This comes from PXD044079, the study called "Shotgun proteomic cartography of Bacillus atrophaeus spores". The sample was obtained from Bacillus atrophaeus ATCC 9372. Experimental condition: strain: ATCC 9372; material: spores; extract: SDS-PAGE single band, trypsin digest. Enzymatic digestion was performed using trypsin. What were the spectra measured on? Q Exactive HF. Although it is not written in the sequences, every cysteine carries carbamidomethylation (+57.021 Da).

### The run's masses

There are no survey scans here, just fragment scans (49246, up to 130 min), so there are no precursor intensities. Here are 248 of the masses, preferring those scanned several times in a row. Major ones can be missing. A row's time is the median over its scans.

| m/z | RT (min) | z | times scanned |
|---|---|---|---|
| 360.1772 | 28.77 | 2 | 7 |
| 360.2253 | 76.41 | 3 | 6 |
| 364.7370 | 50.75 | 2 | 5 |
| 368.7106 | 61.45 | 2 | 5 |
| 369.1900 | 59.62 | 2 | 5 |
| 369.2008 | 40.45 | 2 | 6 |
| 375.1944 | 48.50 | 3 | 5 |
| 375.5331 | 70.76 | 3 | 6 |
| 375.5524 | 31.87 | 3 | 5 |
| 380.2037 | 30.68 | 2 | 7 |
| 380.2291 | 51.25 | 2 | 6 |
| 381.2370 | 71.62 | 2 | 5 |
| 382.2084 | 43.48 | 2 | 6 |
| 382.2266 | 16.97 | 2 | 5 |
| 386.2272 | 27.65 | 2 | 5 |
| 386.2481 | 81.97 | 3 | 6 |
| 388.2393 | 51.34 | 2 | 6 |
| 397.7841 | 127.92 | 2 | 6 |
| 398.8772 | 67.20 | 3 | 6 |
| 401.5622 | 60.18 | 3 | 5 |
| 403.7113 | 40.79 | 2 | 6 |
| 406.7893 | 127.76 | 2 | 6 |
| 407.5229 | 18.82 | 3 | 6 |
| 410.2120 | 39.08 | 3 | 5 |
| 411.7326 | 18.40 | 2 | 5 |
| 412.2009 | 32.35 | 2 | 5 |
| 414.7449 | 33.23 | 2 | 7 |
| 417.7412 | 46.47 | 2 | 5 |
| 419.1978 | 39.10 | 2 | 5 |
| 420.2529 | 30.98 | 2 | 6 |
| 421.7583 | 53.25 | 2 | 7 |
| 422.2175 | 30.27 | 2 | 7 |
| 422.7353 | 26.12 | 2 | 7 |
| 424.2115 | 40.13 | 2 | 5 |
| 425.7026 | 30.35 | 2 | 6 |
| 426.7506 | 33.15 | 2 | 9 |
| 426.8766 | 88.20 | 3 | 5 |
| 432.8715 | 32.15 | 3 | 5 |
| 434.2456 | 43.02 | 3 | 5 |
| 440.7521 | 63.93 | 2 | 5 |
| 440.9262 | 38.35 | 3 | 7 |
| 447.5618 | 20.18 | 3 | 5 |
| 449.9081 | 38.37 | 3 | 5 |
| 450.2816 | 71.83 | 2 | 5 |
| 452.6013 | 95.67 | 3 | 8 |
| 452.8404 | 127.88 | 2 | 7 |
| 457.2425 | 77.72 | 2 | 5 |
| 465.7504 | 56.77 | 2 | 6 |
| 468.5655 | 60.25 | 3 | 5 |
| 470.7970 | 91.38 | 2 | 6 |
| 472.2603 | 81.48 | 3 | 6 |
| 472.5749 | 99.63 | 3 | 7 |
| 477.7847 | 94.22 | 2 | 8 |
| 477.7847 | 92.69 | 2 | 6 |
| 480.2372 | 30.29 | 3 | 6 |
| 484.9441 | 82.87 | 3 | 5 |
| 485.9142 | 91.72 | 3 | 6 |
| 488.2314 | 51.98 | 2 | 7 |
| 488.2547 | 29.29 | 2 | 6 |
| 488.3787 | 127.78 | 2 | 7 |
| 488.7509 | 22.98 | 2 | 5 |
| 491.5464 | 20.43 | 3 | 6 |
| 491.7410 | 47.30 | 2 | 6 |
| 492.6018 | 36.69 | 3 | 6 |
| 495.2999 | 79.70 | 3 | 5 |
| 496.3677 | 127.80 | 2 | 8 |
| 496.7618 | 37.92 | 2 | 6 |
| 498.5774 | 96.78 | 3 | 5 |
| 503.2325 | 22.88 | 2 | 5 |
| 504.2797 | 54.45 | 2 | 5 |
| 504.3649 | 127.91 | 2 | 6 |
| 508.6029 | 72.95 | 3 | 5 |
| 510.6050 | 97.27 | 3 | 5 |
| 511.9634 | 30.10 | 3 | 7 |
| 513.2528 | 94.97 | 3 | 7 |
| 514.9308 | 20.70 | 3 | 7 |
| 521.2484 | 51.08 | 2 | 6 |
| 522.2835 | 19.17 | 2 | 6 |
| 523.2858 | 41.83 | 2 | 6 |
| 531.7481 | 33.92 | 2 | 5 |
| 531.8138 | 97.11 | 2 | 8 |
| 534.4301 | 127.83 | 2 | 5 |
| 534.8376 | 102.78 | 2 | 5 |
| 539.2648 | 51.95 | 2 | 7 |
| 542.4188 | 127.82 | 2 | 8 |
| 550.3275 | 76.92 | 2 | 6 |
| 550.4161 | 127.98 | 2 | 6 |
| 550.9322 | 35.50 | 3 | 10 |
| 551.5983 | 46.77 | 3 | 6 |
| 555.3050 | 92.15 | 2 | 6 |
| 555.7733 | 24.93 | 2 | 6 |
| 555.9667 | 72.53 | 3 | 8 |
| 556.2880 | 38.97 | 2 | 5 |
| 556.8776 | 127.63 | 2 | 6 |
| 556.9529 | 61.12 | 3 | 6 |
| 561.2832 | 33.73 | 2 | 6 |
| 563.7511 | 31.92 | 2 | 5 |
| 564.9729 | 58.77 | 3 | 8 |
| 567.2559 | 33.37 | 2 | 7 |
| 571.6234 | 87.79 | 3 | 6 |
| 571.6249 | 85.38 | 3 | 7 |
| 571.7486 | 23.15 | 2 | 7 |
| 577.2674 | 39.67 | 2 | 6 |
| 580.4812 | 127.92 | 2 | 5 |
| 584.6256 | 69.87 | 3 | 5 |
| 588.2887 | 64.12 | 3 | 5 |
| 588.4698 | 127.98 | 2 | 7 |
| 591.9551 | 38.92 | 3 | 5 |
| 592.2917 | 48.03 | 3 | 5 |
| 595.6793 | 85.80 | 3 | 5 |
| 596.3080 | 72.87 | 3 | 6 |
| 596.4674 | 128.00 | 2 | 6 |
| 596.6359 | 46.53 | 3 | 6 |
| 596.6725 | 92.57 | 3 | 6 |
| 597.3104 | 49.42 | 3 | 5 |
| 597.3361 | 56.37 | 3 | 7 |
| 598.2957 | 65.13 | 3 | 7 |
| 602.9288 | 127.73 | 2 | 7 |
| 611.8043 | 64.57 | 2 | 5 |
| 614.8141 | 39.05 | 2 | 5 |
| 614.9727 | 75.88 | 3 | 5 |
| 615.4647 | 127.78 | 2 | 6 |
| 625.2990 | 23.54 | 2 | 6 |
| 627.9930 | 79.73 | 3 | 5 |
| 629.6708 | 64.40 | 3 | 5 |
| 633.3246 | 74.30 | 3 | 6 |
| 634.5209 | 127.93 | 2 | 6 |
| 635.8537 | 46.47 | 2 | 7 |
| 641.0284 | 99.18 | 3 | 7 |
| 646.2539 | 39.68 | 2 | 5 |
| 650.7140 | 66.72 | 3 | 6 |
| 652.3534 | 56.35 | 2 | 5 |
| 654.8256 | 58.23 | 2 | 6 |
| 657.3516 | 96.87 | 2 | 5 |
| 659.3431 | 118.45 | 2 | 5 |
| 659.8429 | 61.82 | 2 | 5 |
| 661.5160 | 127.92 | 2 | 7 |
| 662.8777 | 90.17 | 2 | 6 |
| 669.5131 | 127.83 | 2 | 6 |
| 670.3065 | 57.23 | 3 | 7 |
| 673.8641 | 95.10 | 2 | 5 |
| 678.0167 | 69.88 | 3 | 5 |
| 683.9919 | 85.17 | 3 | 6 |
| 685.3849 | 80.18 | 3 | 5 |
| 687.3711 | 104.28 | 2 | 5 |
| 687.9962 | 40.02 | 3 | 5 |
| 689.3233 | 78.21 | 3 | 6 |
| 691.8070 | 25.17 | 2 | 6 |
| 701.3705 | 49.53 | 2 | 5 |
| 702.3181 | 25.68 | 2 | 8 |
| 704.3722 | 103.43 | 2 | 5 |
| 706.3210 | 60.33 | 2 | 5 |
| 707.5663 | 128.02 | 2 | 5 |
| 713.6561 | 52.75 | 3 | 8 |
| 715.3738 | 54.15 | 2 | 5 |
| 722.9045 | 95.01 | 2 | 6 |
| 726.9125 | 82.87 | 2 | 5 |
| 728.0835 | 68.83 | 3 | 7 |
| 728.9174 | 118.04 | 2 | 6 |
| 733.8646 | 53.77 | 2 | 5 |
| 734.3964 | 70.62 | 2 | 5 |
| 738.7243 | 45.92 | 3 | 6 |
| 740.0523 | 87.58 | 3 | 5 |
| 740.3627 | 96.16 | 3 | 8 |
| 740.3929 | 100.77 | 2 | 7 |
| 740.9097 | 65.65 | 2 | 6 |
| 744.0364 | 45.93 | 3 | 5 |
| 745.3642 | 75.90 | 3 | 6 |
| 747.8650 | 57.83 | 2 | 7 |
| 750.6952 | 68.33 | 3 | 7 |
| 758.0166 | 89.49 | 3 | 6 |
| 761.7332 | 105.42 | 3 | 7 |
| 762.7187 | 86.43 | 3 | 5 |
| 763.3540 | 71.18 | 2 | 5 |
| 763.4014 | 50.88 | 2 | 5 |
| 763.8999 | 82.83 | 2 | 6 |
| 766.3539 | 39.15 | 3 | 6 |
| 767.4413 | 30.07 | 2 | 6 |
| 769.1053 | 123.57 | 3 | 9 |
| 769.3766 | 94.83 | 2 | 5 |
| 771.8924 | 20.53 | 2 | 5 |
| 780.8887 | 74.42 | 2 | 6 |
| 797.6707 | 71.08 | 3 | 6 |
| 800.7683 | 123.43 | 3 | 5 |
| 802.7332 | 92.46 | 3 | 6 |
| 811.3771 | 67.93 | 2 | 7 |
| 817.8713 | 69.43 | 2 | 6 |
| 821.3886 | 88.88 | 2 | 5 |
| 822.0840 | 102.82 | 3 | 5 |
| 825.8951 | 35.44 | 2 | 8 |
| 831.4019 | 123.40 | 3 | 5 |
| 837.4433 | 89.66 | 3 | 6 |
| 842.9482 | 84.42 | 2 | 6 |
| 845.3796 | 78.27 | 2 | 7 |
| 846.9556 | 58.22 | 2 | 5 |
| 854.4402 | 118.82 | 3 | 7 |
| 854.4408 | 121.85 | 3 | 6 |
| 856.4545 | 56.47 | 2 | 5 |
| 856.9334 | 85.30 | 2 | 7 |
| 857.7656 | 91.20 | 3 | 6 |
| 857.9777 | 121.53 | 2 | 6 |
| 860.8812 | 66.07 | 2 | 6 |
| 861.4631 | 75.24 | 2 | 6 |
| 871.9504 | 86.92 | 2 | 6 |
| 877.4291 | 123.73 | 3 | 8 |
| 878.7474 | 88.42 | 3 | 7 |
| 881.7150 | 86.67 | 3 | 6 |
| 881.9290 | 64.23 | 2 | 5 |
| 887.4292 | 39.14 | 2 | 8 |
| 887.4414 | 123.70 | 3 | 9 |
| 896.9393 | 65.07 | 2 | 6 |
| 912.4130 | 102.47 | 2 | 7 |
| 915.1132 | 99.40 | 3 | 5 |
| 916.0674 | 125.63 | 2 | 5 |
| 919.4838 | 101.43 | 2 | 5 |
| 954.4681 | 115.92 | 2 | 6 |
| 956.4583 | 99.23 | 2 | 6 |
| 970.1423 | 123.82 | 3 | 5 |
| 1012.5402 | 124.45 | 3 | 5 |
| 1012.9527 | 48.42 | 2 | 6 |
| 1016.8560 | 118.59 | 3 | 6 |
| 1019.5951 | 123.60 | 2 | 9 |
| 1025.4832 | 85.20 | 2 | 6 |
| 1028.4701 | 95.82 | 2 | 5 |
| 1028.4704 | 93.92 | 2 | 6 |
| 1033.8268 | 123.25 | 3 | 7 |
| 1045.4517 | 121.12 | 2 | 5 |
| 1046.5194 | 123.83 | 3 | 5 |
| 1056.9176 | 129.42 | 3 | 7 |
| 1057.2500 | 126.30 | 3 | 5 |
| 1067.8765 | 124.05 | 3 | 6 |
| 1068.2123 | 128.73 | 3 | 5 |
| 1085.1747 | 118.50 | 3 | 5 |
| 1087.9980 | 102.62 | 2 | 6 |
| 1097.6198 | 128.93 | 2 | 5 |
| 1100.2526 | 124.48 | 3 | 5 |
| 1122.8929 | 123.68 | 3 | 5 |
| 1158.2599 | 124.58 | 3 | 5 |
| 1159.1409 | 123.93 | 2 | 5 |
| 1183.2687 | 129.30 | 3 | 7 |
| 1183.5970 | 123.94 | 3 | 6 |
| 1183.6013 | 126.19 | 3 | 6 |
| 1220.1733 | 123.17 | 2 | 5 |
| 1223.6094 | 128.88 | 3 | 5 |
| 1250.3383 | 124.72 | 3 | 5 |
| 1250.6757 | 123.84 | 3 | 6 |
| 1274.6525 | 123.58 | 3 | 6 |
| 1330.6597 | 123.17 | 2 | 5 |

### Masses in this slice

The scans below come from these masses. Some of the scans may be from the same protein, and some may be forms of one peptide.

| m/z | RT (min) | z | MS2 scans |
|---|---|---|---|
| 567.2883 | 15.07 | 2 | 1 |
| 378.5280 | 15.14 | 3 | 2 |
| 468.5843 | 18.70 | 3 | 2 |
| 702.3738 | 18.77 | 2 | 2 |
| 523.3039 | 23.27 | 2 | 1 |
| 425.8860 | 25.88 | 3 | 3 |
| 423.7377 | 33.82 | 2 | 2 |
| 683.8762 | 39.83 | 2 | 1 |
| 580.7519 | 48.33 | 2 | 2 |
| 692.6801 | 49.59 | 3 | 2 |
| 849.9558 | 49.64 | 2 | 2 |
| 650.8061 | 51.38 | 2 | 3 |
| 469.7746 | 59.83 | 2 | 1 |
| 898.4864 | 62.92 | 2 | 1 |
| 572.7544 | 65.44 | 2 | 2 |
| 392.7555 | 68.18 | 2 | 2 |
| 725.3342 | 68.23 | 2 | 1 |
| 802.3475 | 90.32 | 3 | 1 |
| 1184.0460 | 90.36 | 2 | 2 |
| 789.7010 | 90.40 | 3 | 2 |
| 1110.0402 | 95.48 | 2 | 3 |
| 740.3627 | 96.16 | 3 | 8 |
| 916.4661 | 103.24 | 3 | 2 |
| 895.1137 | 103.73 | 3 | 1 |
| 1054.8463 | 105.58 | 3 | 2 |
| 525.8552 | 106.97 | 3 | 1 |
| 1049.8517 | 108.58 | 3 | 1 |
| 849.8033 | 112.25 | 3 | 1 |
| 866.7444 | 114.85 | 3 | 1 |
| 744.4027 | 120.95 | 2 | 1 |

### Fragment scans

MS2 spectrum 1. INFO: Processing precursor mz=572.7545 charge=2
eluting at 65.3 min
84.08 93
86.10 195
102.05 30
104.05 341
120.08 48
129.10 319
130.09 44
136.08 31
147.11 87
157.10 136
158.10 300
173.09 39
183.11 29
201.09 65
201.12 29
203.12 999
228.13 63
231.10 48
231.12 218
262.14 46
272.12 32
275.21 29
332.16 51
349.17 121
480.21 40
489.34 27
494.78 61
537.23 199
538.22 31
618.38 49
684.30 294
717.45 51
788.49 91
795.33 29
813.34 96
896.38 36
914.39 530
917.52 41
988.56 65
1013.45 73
Candidate sequences:
1) MVTEFGMSDK [high, 99%]
Fragment assignments: 84.08 -> imm(K-NH3), 102.05 -> imm(E), 104.05 -> imm(M), 120.08 -> imm(F), 129.10 -> y1-H2O, 130.09 -> y1-NH3, 147.11 -> y1, 183.11 -> internal VT-H2O, 201.12 -> internal VT, 203.12 -> a2, 231.10 -> internal TE, 231.12 -> b2, 262.14 -> y2, 332.16 -> b3, 349.17 -> y3, 480.21 -> y4, 537.23 -> y5, 684.30 -> y6, 795.33 -> y7-H2O, 813.34 -> y7, 896.38 -> y8-H2O, 914.39 -> y8, 1013.45 -> y9

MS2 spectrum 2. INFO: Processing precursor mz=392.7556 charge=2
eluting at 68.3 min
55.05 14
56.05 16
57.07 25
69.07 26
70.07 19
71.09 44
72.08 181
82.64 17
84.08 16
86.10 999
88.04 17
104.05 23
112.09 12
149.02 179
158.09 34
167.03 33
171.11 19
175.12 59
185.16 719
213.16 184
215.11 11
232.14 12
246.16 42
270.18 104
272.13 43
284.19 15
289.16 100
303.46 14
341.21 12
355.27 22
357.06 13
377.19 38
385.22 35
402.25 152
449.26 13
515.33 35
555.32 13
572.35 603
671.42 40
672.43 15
Candidate sequences:
1) IVGLLGGR [high, 99%]
Fragment assignments: 72.08 -> imm(V), 86.10 -> imm(L/I), 112.09 -> imm(R-NH3), 158.09 -> y1-NH3, 171.11 -> internal GL, 175.12 -> y1, 185.16 -> a2, 213.16 -> b2, 215.11 -> y2-NH3, 232.14 -> y2, 270.18 -> b3, 272.13 -> y3-NH3, 284.19 -> internal GLL, 289.16 -> y3, 385.22 -> y4-NH3, 402.25 -> y4, 515.33 -> y5, 555.32 -> y6-NH3, 572.35 -> y6, 671.42 -> y7

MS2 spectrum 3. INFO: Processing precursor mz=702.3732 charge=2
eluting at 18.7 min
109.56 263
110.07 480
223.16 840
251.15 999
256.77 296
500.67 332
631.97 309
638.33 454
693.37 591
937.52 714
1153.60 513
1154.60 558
Candidate sequences:
1) HLTDHGTLPERK [low, 60%]
Fragment assignments: 110.07 -> imm(H), 223.16 -> a2, 251.15 -> b2, 693.37 -> prec-H2O++, 937.52 -> y8, 1153.60 -> y10, 1154.60 -> y10 13C

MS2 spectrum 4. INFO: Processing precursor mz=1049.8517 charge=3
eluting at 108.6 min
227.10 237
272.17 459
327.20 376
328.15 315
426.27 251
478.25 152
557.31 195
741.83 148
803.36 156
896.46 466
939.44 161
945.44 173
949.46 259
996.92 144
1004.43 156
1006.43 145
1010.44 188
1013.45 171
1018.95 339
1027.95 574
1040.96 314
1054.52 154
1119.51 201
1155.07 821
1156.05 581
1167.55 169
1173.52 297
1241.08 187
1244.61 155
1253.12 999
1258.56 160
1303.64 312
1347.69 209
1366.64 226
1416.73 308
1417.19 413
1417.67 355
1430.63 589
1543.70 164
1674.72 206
Candidate sequences:
1) ISNPETPVPATSQMNDRDFVNELLTTEK picked at isotope +1 [low, 60%]
Fragment assignments: 328.15 -> internal PET, 478.25 -> y4, 1155.07 -> y20++, 1244.61 -> y22-NH3++, 1253.12 -> y22++, 1303.64 -> y23++

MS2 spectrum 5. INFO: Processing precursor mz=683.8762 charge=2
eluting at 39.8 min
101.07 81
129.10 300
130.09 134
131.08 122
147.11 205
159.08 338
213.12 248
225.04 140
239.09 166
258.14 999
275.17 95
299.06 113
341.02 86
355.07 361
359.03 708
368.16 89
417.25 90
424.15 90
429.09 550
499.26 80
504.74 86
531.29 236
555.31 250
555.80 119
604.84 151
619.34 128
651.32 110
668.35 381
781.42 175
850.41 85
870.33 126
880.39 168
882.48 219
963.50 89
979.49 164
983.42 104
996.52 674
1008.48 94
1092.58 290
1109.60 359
Candidate sequences:
1) SAVINTLHNAAQK [high, 99%]
Fragment assignments: 101.07 -> imm(Q), 129.10 -> y1-H2O, 130.09 -> y1-NH3, 131.08 -> a2, 147.11 -> y1, 159.08 -> b2, 258.14 -> b3, 275.17 -> y2, 417.25 -> y4, 531.29 -> y5, 555.31 -> y10++, 604.84 -> y11++, 651.32 -> y6-NH3, 668.35 -> y6, 781.42 -> y7, 882.48 -> y8, 979.49 -> y9-NH3, 996.52 -> y9, 1092.58 -> b11, 1109.60 -> y10

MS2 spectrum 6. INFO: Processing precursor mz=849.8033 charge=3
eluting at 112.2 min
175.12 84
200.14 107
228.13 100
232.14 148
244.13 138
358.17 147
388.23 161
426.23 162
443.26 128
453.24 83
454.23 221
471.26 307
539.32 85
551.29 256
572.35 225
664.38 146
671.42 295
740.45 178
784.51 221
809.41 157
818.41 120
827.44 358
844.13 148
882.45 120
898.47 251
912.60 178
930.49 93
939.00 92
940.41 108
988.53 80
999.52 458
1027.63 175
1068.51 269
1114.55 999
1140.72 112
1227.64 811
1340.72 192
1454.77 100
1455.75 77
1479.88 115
Relative to scan 2, the neutral mass is about 1762.89 Da heavier. Recurring here: that scan's y1, y2, y6 and y7.
Candidate sequences:
1) EDRYFQTKPELLDKIVGLLGGR [fairly high, 90%]
Fragment assignments: 175.12 -> y1, 228.13 -> internal LGG, 232.14 -> y2, 572.35 -> y6, 671.42 -> y7, 740.45 -> y14++, 784.51 -> y8, 818.41 -> b13++, 844.13 -> prec-NH3+++, 882.45 -> b14++, 912.60 -> y9, 930.49 -> b15-NH3++, 939.00 -> b15++, 940.41 -> b7, 988.53 -> b16++, 1027.63 -> y10, 1068.51 -> b8, 1140.72 -> y11, 1479.88 -> y14

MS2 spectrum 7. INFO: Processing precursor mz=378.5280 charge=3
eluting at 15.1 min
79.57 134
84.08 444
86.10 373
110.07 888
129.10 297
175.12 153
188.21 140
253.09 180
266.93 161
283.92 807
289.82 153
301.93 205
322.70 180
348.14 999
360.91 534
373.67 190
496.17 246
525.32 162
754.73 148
Candidate sequences:
1) HDENLHQIK [high, 98%]
Fragment assignments: 84.08 -> imm(K-NH3), 86.10 -> imm(L/I), 110.07 -> imm(H), 129.10 -> y1-H2O, 253.09 -> b2, 373.67 -> b6++, 496.17 -> b4, 525.32 -> y4

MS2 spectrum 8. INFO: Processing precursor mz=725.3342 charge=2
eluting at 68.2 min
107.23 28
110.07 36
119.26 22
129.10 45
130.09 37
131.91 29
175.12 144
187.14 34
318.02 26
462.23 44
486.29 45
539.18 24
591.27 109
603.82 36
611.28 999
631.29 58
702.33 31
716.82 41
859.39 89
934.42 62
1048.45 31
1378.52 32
Candidate sequences:
1) IDMRDIDEATDR [high, 99%]
Fragment assignments: 175.12 -> y1, 462.23 -> y4, 591.27 -> y5, 611.28 -> y10++, 631.29 -> b5, 716.82 -> prec-NH3++, 859.39 -> b7, 934.42 -> y8

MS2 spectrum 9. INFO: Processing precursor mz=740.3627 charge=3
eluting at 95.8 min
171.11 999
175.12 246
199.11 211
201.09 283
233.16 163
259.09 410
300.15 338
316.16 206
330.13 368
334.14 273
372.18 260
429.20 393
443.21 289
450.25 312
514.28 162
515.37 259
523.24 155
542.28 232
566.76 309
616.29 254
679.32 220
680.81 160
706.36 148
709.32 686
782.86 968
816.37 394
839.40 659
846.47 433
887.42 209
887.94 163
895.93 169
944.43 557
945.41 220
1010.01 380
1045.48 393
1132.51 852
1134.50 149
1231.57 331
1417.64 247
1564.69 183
Candidate sequences:
1) VAEEIIFGEVSTGAHNDFQR [high, 99%]
Fragment assignments: 171.11 -> b2, 175.12 -> y1, 201.09 -> internal AE, 259.09 -> internal EE, 300.15 -> b3, 330.13 -> internal AEE, 334.14 -> internal FGE, 372.18 -> internal EEI, 429.20 -> b4, 443.21 -> internal AEEI, 450.25 -> y3, 523.24 -> y9++, 542.28 -> b5, 566.76 -> y10++, 616.29 -> y11++, 679.32 -> y5, 680.81 -> y12++, 709.32 -> y13++, 782.86 -> y14++, 816.37 -> y6, 839.40 -> y15++, 887.42 -> y7, 895.93 -> y16++, 944.43 -> y8, 1045.48 -> y9, 1132.51 -> y10, 1231.57 -> y11, 1417.64 -> y13

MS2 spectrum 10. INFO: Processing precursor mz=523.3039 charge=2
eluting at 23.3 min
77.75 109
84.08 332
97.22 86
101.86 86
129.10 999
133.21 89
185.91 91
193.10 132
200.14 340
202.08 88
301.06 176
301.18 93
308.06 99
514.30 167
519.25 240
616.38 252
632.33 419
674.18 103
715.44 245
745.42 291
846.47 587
Candidate sequences:
1) AKTILTENR [high, 99%]
Fragment assignments: 84.08 -> imm(K-NH3), 200.14 -> b2, 301.18 -> b3, 514.30 -> prec-H2O++, 519.25 -> y4, 632.33 -> y5, 745.42 -> y6, 846.47 -> y7

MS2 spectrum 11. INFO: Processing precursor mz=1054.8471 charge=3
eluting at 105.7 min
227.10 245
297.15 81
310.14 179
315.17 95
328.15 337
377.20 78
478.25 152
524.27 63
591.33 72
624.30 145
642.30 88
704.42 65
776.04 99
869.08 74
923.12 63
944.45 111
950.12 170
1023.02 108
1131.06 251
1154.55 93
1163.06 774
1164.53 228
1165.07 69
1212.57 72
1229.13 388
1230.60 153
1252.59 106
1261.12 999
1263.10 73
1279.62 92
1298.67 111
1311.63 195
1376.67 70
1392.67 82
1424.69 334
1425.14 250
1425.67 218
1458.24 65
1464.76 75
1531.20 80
Candidate sequences:
1) ISNPETPVPATSQM[+15.9949]NDRDFVNELLTTEK [fairly high, 90%]
Fragment assignments: 227.10 -> internal PE, 297.15 -> b3-H2O, 310.14 -> internal PET-H2O, 315.17 -> b3, 328.15 -> internal PET, 377.20 -> y3, 478.25 -> y4, 524.27 -> internal PETPV, 591.33 -> y5, 624.30 -> b6-H2O, 642.30 -> b6, 704.42 -> y6, 1131.06 -> y20-CH4SO++, 1154.55 -> y20-NH3++, 1163.06 -> y20++, 1212.57 -> y21++, 1252.59 -> y22-NH3++, 1261.12 -> y22++, 1311.63 -> y23++, 1424.69 -> y25++, 1464.76 -> y12

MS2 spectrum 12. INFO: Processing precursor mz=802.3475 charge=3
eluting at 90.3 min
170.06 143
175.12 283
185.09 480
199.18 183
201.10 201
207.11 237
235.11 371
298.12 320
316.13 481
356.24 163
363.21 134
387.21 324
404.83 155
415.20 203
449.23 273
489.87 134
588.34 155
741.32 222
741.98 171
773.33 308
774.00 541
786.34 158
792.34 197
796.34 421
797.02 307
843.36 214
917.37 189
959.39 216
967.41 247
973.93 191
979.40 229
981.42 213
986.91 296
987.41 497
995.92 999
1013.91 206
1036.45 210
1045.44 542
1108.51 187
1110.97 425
Candidate sequences:
1) SPMVGTFYSSSSPEAGAYVSAGSK plus a calcium ion in place of two protons (+37.947 Da), site not determined [low, 40%]
Fragment assignments: 185.09 -> b2, 207.11 -> internal AY-CO, 235.11 -> internal AY, 298.12 -> b3-H2O, 316.13 -> b3, 387.21 -> a4, 415.20 -> b4, 449.23 -> y5, 796.34 -> prec-H2O+++, 843.36 -> y17++, 967.41 -> y19++, 986.91 -> y20-H2O++, 987.41 -> y20-NH3++, 995.92 -> y20++, 1036.45 -> y21-H2O++, 1045.44 -> y21++, 1110.97 -> y22++

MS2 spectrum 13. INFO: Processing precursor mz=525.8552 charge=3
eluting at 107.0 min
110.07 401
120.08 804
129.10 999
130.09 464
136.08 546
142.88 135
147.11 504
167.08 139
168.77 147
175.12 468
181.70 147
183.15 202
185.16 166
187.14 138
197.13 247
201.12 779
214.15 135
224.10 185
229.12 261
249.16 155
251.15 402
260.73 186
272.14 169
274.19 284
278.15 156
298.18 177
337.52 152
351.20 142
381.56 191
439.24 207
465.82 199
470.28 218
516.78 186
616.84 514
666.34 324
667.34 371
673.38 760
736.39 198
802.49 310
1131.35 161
Candidate sequences: no reliable match

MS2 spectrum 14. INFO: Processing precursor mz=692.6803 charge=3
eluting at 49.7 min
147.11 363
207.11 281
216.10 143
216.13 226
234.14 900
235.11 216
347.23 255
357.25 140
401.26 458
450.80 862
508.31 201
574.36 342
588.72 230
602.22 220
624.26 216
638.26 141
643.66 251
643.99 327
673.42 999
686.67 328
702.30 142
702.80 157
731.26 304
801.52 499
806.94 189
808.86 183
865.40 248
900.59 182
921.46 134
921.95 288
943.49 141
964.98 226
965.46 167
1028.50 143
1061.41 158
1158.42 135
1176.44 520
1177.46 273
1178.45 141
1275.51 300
Candidate sequences:
1) FSDDHEKSDDVKVNILSK [high, 99%]
Fragment assignments: 147.11 -> y1, 207.11 -> a2, 216.13 -> y2-H2O, 234.14 -> y2, 235.11 -> b2, 347.23 -> y3, 401.26 -> y7++, 450.80 -> y8++, 508.31 -> y9++, 574.36 -> y5, 588.72 -> b10++, 602.22 -> b5, 638.26 -> b11++, 643.66 -> y17+++, 643.99 -> y17+++ 13C, 673.42 -> y6, 686.67 -> prec-H2O+++, 702.30 -> b12++, 702.80 -> b12++ 13C, 731.26 -> b6, 801.52 -> y7, 808.86 -> b14++, 865.40 -> b15++, 900.59 -> y8, 921.46 -> y16++, 921.95 -> b16++, 964.98 -> y17++, 965.46 -> b17++, 1061.41 -> b9, 1158.42 -> b10-H2O, 1176.44 -> b10, 1275.51 -> b11

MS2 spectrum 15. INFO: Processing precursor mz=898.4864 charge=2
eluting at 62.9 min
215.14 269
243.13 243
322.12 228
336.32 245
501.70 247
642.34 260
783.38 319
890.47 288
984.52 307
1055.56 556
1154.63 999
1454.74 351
Candidate sequences:
1) EIVSNVVASQIESHKR [fairly high, 90%]
Fragment assignments: 215.14 -> a2, 243.13 -> b2, 642.34 -> b6, 984.52 -> y8, 1055.56 -> y9, 1154.63 -> y10

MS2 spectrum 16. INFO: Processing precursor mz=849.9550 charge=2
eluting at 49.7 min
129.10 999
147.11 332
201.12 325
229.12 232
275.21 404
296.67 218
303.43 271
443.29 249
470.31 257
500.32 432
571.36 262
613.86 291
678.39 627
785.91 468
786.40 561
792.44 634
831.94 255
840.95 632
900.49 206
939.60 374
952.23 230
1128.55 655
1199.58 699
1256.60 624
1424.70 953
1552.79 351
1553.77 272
Candidate sequences:
1) DIDEATDRVIAGPAKK [high, 99%]
Fragment assignments: 129.10 -> y1-H2O, 147.11 -> y1, 201.12 -> a2, 229.12 -> b2, 275.21 -> y2, 443.29 -> y4, 470.31 -> y9++, 500.32 -> y5, 571.36 -> y6, 613.86 -> y12++, 678.39 -> y13++, 792.44 -> y15++, 840.95 -> prec-H2O++, 939.60 -> y9, 1128.55 -> b10, 1199.58 -> b11, 1256.60 -> b12, 1424.70 -> b14, 1552.79 -> b15

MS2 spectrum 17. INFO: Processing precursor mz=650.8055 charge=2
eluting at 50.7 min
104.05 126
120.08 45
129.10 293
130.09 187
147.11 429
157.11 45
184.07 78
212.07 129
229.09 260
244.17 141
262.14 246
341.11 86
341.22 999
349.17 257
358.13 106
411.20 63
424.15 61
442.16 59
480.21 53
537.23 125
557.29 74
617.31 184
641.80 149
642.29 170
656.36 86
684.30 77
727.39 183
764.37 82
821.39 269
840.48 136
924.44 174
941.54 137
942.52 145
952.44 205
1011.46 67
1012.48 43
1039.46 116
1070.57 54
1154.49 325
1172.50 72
Relative to scan 1, this peptide measures about 156.10 Da heavier. Shared peaks include scan 1's y1, y2, y3, y4, y5 and y6.
Candidate sequences:
1) RMVTEFGMSDK [high, 99%]
Fragment assignments: 104.05 -> imm(M), 120.08 -> imm(F), 129.10 -> y1-H2O, 130.09 -> y1-NH3, 147.11 -> y1, 262.14 -> y2, 349.17 -> y3, 411.20 -> b7++, 480.21 -> y4, 537.23 -> y5, 617.31 -> b5, 641.80 -> prec-H2O++, 642.29 -> prec-NH3++, 684.30 -> y6, 764.37 -> b6, 821.39 -> b7, 924.44 -> a8, 952.44 -> b8, 1039.46 -> b9, 1154.49 -> b10
Likely interfering peptide: NNETLAVTDPPK (2+), giving 229.09 -> b2, 244.17 -> y2, 341.22 -> y3, 358.13 -> b3, 557.29 -> y5, 656.36 -> y6, 727.39 -> y7, 840.48 -> y8, 1070.57 -> y10

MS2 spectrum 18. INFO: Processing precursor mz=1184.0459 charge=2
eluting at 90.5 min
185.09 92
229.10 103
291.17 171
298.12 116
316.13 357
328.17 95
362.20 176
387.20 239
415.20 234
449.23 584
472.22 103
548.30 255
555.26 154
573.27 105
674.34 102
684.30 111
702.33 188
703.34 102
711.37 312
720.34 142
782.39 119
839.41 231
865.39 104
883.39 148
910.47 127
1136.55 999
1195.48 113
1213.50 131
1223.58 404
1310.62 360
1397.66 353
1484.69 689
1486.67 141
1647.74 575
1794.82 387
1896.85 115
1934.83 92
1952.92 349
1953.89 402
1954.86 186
Candidate sequences:
1) SPMVGTFYSSSSPEAGAYVSAGSK [high, 99%]
Fragment assignments: 185.09 -> b2, 229.10 -> internal PM, 291.17 -> y3, 298.12 -> b3-H2O, 316.13 -> b3, 328.17 -> internal PMV, 362.20 -> y4, 387.20 -> a4, 415.20 -> b4, 449.23 -> y5, 472.22 -> b5, 548.30 -> y6, 555.26 -> b6-H2O, 573.27 -> b6, 702.33 -> b7-H2O, 711.37 -> y7, 720.34 -> b7, 782.39 -> y8, 839.41 -> y9, 865.39 -> b8-H2O, 883.39 -> b8, 910.47 -> y10, 1136.55 -> y12, 1213.50 -> b12-H2O, 1223.58 -> y13, 1310.62 -> y14, 1397.66 -> y15, 1484.69 -> y16, 1647.74 -> y17, 1794.82 -> y18

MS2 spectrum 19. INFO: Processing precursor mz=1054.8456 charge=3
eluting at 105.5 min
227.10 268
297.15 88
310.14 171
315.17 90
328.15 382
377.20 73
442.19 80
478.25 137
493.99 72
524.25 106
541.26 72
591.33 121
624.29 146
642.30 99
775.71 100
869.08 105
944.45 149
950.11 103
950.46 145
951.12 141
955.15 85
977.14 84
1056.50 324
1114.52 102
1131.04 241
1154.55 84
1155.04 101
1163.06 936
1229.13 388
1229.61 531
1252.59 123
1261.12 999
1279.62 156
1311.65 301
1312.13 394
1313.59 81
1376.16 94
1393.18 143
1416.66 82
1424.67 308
Same precursor as scan 11 and at about the same time. Recurring here: that scan's b6, y3, y4, y5, y20++, y22++, y23++ and y25++.
Candidate sequences:
1) ISNPETPVPATSQM[+15.9949]NDRDFVNELLTTEK [fairly high, 90%]
Fragment assignments: 227.10 -> internal PE, 297.15 -> b3-H2O, 310.14 -> internal PET-H2O, 315.17 -> b3, 328.15 -> internal PET, 377.20 -> y3, 442.19 -> internal NPET, 478.25 -> y4, 541.26 -> b5, 591.33 -> y5, 624.29 -> b6-H2O, 642.30 -> b6, 1114.52 -> y19++, 1131.04 -> y20-CH4SO++, 1154.55 -> y20-NH3++, 1163.06 -> y20++, 1252.59 -> y22-NH3++, 1261.12 -> y22++, 1311.65 -> y23++, 1376.16 -> y24++, 1424.67 -> y25++

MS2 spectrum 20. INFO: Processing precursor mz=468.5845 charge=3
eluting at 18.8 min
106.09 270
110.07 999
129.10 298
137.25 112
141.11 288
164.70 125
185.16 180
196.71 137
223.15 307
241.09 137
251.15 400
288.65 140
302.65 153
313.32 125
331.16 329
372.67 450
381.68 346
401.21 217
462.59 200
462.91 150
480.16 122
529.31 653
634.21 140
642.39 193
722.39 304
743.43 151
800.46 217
Candidate sequences:
1) HLTDHGTLPERK [fairly high, 90%]
Fragment assignments: 110.07 -> imm(H), 129.10 -> y1-H2O, 223.15 -> a2, 251.15 -> b2, 302.65 -> b5++, 331.16 -> b6++, 372.67 -> b7-H2O++, 381.68 -> b7++, 462.91 -> prec-NH3+++, 529.31 -> y4, 642.39 -> y5, 743.43 -> y6, 800.46 -> y7

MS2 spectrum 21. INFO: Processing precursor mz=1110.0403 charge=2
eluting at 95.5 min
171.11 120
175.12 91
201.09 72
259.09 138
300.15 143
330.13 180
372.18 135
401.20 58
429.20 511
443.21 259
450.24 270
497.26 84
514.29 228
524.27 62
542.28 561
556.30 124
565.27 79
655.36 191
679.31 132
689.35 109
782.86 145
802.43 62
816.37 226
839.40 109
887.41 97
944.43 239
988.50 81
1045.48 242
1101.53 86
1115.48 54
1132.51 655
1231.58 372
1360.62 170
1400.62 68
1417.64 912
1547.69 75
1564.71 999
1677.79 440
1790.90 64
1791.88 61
Same neutral mass as scan 9, in a different charge state and at about the same time. Shared peaks include scan 9's y7, y8, y9, y10, y11, y13, y14++ and y15++.
Candidate sequences:
1) VAEEIIFGEVSTGAHNDFQR [high, 99%]
Fragment assignments: 171.11 -> b2, 175.12 -> y1, 201.09 -> internal AE, 259.09 -> internal EE, 300.15 -> b3, 330.13 -> internal AEE, 372.18 -> internal EEI, 401.20 -> a4, 429.20 -> b4, 443.21 -> internal AEEI, 450.24 -> y3, 514.29 -> a5, 524.27 -> b5-H2O, 542.28 -> b5, 565.27 -> y4, 655.36 -> b6, 679.31 -> y5, 782.86 -> y14++, 802.43 -> b7, 816.37 -> y6, 839.40 -> y15++, 887.41 -> y7, 944.43 -> y8, 988.50 -> b9, 1045.48 -> y9, 1101.53 -> prec-NH3++, 1115.48 -> y10-NH3, 1132.51 -> y10, 1231.58 -> y11, 1360.62 -> y12, 1400.62 -> y13-NH3, 1417.64 -> y13, 1547.69 -> y14-NH3, 1564.71 -> y14, 1677.79 -> y15

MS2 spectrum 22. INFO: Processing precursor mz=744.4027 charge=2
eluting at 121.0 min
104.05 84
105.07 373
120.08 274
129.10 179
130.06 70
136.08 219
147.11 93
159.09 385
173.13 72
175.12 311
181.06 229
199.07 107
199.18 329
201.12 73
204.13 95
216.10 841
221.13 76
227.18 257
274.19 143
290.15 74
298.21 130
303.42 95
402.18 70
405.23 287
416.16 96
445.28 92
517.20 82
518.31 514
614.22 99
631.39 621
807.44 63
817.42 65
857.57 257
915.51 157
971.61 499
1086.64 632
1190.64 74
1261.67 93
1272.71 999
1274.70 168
Candidate sequences:
1) SQWDNLLILMVR [high, 99%]
Fragment assignments: 104.05 -> imm(M), 159.09 -> imm(W), 175.12 -> y1, 199.07 -> b2-NH3, 199.18 -> internal LL-CO, 216.10 -> b2, 227.18 -> internal LL, 274.19 -> y2, 402.18 -> b3, 405.23 -> y3, 416.16 -> internal WDN, 517.20 -> b4, 518.31 -> y4, 614.22 -> b5-NH3, 631.39 -> y5, 857.57 -> y7, 971.61 -> y8, 1086.64 -> y9, 1272.71 -> y10

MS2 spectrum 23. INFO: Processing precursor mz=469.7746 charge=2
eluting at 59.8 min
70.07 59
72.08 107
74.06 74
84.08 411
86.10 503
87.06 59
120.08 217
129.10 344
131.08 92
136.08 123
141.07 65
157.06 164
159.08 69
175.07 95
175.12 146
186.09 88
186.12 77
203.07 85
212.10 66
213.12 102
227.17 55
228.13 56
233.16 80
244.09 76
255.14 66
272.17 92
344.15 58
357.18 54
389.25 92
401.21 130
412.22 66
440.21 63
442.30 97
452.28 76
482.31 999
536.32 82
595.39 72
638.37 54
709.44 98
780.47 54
Candidate sequences:
1) GTANIPLPR [high, 99%]
Fragment assignments: 70.07 -> imm(P), 74.06 -> imm(T), 86.10 -> imm(L/I), 87.06 -> imm(N), 131.08 -> a2, 141.07 -> b2-H2O, 159.08 -> b2, 175.12 -> y1, 186.09 -> internal AN, 212.10 -> b3-H2O, 228.13 -> internal NI, 255.14 -> y2-NH3, 272.17 -> y2, 344.15 -> b4, 440.21 -> b5-NH3, 482.31 -> y4, 595.39 -> y5, 709.44 -> y6, 780.47 -> y7

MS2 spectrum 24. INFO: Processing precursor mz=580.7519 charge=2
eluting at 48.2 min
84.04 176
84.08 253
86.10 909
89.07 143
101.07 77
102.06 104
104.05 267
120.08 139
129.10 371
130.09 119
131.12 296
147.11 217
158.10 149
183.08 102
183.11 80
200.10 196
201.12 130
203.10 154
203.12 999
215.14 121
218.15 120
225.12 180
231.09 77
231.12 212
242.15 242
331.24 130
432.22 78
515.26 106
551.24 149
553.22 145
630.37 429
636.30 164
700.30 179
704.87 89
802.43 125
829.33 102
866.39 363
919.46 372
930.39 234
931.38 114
Compared with scan 1, this peptide measures about 15.99 Da heavier. Shared peaks include that scan's b2 and y1. Shifted by that mass: scan 1's y5 to 553.22, y6 to 700.30, y7 to 829.33, y8 to 930.39.
Candidate sequences:
1) MVTEFGM[+15.9949]SDK [high, 99%]
Fragment assignments: 84.04 -> imm(E-H2O), 84.08 -> imm(K-NH3), 102.06 -> imm(E), 104.05 -> imm(M), 120.08 -> imm(F), 129.10 -> y1-H2O, 130.09 -> y1-NH3, 147.11 -> y1, 203.12 -> a2, 231.12 -> b2, 553.22 -> y5, 636.30 -> y6-CH4SO, 700.30 -> y6, 829.33 -> y7, 866.39 -> y8-CH4SO, 930.39 -> y8

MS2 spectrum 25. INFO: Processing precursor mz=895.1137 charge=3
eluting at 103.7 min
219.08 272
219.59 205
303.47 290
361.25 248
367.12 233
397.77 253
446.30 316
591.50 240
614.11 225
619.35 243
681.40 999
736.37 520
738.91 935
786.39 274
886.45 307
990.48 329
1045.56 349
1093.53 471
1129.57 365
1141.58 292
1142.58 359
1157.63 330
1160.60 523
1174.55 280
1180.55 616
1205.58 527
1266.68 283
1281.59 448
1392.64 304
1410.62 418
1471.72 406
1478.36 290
Candidate sequences:
1) NEQKDLYVLGIETSCDETAASIVK [fairly high, 90%]
Fragment assignments: 446.30 -> y4, 990.48 -> b8, 1093.53 -> y10, 1142.58 -> b10-H2O, 1160.60 -> b10, 1180.55 -> y11, 1281.59 -> y12, 1392.64 -> y13-H2O, 1410.62 -> y13

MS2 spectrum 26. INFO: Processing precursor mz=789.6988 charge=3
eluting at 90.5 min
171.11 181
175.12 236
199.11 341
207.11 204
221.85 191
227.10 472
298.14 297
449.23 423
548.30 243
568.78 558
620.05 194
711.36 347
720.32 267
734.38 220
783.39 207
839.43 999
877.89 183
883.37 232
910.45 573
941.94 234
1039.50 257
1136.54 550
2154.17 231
Same neutral mass as scan 18, in a different charge state and at about the same time. Recurring here: that scan's y5, y6, y7, y9, y10 and y12.
Candidate sequences:
1) SPMVGTFYSSSSPEAGAYVSAGSK [fairly high, 90%]
Fragment assignments: 199.11 -> internal PE-CO, 227.10 -> internal PE, 298.14 -> internal PEA, 449.23 -> y5, 548.30 -> y6, 568.78 -> y12++, 711.36 -> y7, 720.32 -> b7, 839.43 -> y9, 910.45 -> y10, 1039.50 -> y11, 1136.54 -> y12

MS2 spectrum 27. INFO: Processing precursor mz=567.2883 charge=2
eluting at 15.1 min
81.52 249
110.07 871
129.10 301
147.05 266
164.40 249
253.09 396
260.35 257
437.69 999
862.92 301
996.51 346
Candidate sequences:
1) HDENLHQIK [fairly high, 90%]
Fragment assignments: 110.07 -> imm(H), 129.10 -> y1-H2O, 253.09 -> b2, 437.69 -> b7++, 996.51 -> y8

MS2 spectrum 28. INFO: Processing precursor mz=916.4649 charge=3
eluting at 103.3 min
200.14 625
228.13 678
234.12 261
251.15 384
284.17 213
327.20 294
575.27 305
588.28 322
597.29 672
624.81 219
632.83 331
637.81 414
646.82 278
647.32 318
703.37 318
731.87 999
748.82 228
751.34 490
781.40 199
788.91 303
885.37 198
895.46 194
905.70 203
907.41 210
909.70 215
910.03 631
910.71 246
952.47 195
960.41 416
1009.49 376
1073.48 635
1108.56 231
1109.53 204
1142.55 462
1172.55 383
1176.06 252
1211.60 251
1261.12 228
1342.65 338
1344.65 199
Candidate sequences:
1) NIVAYHEAGHTVIGLVLDEADM[+15.9949]VHK [fairly high, 90%]
Fragment assignments: 200.14 -> a2, 228.13 -> b2, 284.17 -> y2, 327.20 -> b3, 588.28 -> b11-H2O++, 597.29 -> b11++, 637.81 -> b12-H2O++, 646.82 -> b12++, 647.32 -> b12++ 13C, 703.37 -> b13++, 731.87 -> b14++, 952.47 -> y18-NH3++, 960.41 -> y8, 1009.49 -> y9-CH4SO, 1073.48 -> y9, 1108.56 -> y10-CH4SO, 1172.55 -> y10, 1342.65 -> y12

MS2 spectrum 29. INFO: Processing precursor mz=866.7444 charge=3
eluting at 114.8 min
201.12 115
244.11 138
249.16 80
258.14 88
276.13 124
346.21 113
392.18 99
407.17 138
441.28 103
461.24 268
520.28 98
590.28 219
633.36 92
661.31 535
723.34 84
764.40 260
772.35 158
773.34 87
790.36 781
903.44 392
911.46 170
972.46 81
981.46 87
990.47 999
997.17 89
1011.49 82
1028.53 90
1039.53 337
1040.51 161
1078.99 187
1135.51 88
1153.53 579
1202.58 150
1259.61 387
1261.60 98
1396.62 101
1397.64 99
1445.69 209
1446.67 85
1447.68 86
Candidate sequences:
1) KLYDLMFQYGWYSIEAEDAQK [high, 99%]
Fragment assignments: 201.12 -> internal SI, 244.11 -> internal GW, 258.14 -> y2-NH3, 276.13 -> internal FQ, 346.21 -> y3, 392.18 -> internal LYD, 407.17 -> internal MFQ, 461.24 -> y4, 520.28 -> b4, 590.28 -> y5, 633.36 -> b5, 661.31 -> y6, 723.34 -> b11++, 764.40 -> b6, 772.35 -> y7-H2O, 790.36 -> y7, 903.44 -> y8, 911.46 -> b7, 972.46 -> y9-H2O, 990.47 -> y9, 1039.53 -> b8, 1135.51 -> y10-H2O, 1153.53 -> y10, 1202.58 -> b9, 1259.61 -> b10, 1396.62 -> y12, 1445.69 -> b11

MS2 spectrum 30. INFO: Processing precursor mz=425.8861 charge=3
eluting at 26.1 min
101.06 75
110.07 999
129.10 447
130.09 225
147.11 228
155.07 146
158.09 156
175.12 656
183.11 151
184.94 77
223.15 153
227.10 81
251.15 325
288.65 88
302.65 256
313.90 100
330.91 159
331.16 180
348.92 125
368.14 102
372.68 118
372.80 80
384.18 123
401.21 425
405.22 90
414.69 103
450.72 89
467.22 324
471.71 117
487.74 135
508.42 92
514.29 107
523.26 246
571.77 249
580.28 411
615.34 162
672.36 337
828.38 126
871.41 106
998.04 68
Against scan 20, this peptide measures about 128.10 Da lighter. Recurring here: that scan's b2, b5++ and b6++. Shifted by that mass: that scan's y4 to 401.21 (y3 here), y5 to 514.29 (y4 here), y6 to 615.34 (y5 here), y7 to 672.36 (y6 here).
Candidate sequences:
1) HLTDHGTLPER [high, 99%]
Fragment assignments: 110.07 -> imm(H), 158.09 -> y1-NH3, 175.12 -> y1, 223.15 -> a2, 227.10 -> internal PE, 251.15 -> b2, 302.65 -> b5++, 331.16 -> b6++, 372.68 -> b7-H2O++, 384.18 -> y3-NH3, 401.21 -> y3, 405.22 -> y7++, 467.22 -> b4, 514.29 -> y4, 615.34 -> y5, 672.36 -> y6

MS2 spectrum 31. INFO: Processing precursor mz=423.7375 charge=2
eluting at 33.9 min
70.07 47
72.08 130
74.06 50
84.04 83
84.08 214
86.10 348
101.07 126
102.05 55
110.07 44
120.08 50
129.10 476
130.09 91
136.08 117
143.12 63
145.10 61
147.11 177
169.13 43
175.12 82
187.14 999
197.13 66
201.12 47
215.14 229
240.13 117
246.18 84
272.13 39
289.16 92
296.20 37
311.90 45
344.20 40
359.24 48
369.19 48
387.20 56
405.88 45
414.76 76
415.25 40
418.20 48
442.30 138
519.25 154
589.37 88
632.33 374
Candidate sequences:
1) TILTENR [high, 99%]
Fragment assignments: 74.06 -> a1, 84.04 -> imm(E-H2O), 86.10 -> imm(L/I), 102.05 -> imm(E), 175.12 -> y1, 187.14 -> a2, 197.13 -> b2-H2O, 215.14 -> b2, 272.13 -> y2-NH3, 289.16 -> y2, 418.20 -> y3, 519.25 -> y4, 632.33 -> y5

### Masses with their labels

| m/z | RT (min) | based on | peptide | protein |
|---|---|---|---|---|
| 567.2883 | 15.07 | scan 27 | HDENLHQIK | Biotin carboxyl carrier protein of acetyl-CoA carboxylase (A0ABM5LYV8) |
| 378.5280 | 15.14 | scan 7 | HDENLHQIK | Biotin carboxyl carrier protein of acetyl-CoA carboxylase (A0ABM5LYV8) |
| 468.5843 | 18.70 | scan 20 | HLTDHGTLPERK | ftsH |
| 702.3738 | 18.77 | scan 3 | HLTDHGTLPERK (uncertain) | ftsH, if the peptide is right |
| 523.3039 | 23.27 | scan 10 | AKTILTENR | ftsH |
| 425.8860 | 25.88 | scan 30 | HLTDHGTLPER | ftsH |
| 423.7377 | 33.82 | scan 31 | TILTENR | ftsH |
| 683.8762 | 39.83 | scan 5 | SAVINTLHNAAQK | tsaD |
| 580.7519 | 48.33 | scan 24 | MVTEFGM[+15.9949]SDK | ftsH |
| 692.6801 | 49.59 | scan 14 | FSDDHEKSDDVKVNILSK | ftsH |
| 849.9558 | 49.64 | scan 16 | DIDEATDRVIAGPAKK | ftsH |
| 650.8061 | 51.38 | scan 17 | RMVTEFGMSDK | ftsH |
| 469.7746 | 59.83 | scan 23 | GTANIPLPR | tsaD |
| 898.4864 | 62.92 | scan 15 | EIVSNVVASQIESHKR | tsaD |
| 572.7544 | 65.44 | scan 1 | MVTEFGMSDK | ftsH |
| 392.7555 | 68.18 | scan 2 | IVGLLGGR | ftsH |
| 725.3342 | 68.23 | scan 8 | IDMRDIDEATDR | ftsH |
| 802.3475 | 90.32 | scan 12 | SPMVGTFYSSSSPEAGAYVSAGSK, carrying a calcium ion in place of two protons (+37.947 Da) at an undetermined site (only a guess) | Biotin carboxyl carrier protein of acetyl-CoA carboxylase (A0ABM5LYV8), if the peptide is right |
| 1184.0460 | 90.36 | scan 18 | SPMVGTFYSSSSPEAGAYVSAGSK | Biotin carboxyl carrier protein of acetyl-CoA carboxylase (A0ABM5LYV8) |
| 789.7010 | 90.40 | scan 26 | SPMVGTFYSSSSPEAGAYVSAGSK | Biotin carboxyl carrier protein of acetyl-CoA carboxylase (A0ABM5LYV8) |
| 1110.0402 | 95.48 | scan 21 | VAEEIIFGEVSTGAHNDFQR | ftsH |
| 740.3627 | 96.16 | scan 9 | VAEEIIFGEVSTGAHNDFQR | ftsH |
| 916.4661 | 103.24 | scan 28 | NIVAYHEAGHTVIGLVLDEADM[+15.9949]VHK | ftsH |
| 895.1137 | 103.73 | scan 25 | NEQKDLYVLGIETSCDETAASIVK | tsaD |
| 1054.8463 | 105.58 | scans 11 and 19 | ISNPETPVPATSQM[+15.9949]NDRDFVNELLTTEK | Spore coat protein (A0ABN3ZF25) |
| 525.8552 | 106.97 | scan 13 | unknown | - |
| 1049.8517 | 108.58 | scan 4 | ISNPETPVPATSQMNDRDFVNELLTTEK picked at isotope +1 (uncertain) | Spore coat protein (A0ABN3ZF25), if the peptide is right |
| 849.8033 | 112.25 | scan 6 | EDRYFQTKPELLDKIVGLLGGR | ftsH |
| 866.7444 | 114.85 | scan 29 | KLYDLMFQYGWYSIEAEDAQK | Spore coat protein (A0ABN3ZF25) |
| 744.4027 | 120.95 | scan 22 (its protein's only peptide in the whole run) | SQWDNLLILMVR | YhdB (A0ABM5LUB3) (rests on one peptide) |

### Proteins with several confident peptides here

- Scans 1, 2, 6, 8, 9, 10, 14, 16, 17, 20, 21, 24, 28, 30 and 31: 13 peptides of ATP-dependent zinc metalloprotease FtsH (ftsH, A0ABN3ZFS3). These scans cover residues 389-408, 418-442, 461-502, 509-519, 568-576 and 599-628 of its 639 residues. Scan 3 may belong here too.
- Scans 5, 15, 23 and 25: 4 peptides of tRNA N6-adenosine threonylcarbamoyltransferase (tsaD, A0ABM5LT82). These scans cover residues 2-25, 29-44, 195-203 and 220-232 of its 346 residues.
- Scans 7, 18, 26 and 27: 2 peptides of Biotin carboxyl carrier protein of acetyl-CoA carboxylase (BATR1942_10490, A0ABM5LYV8). These scans cover residues 75-107 of its 157 residues. Scan 12 may belong here too.
- Scans 11, 19 and 29: 2 peptides of Spore coat protein (BATR1942_14360, A0ABN3ZF25). These scans cover residues 9-36 and 71-91 of its 110 residues. Scan 4 may belong here too.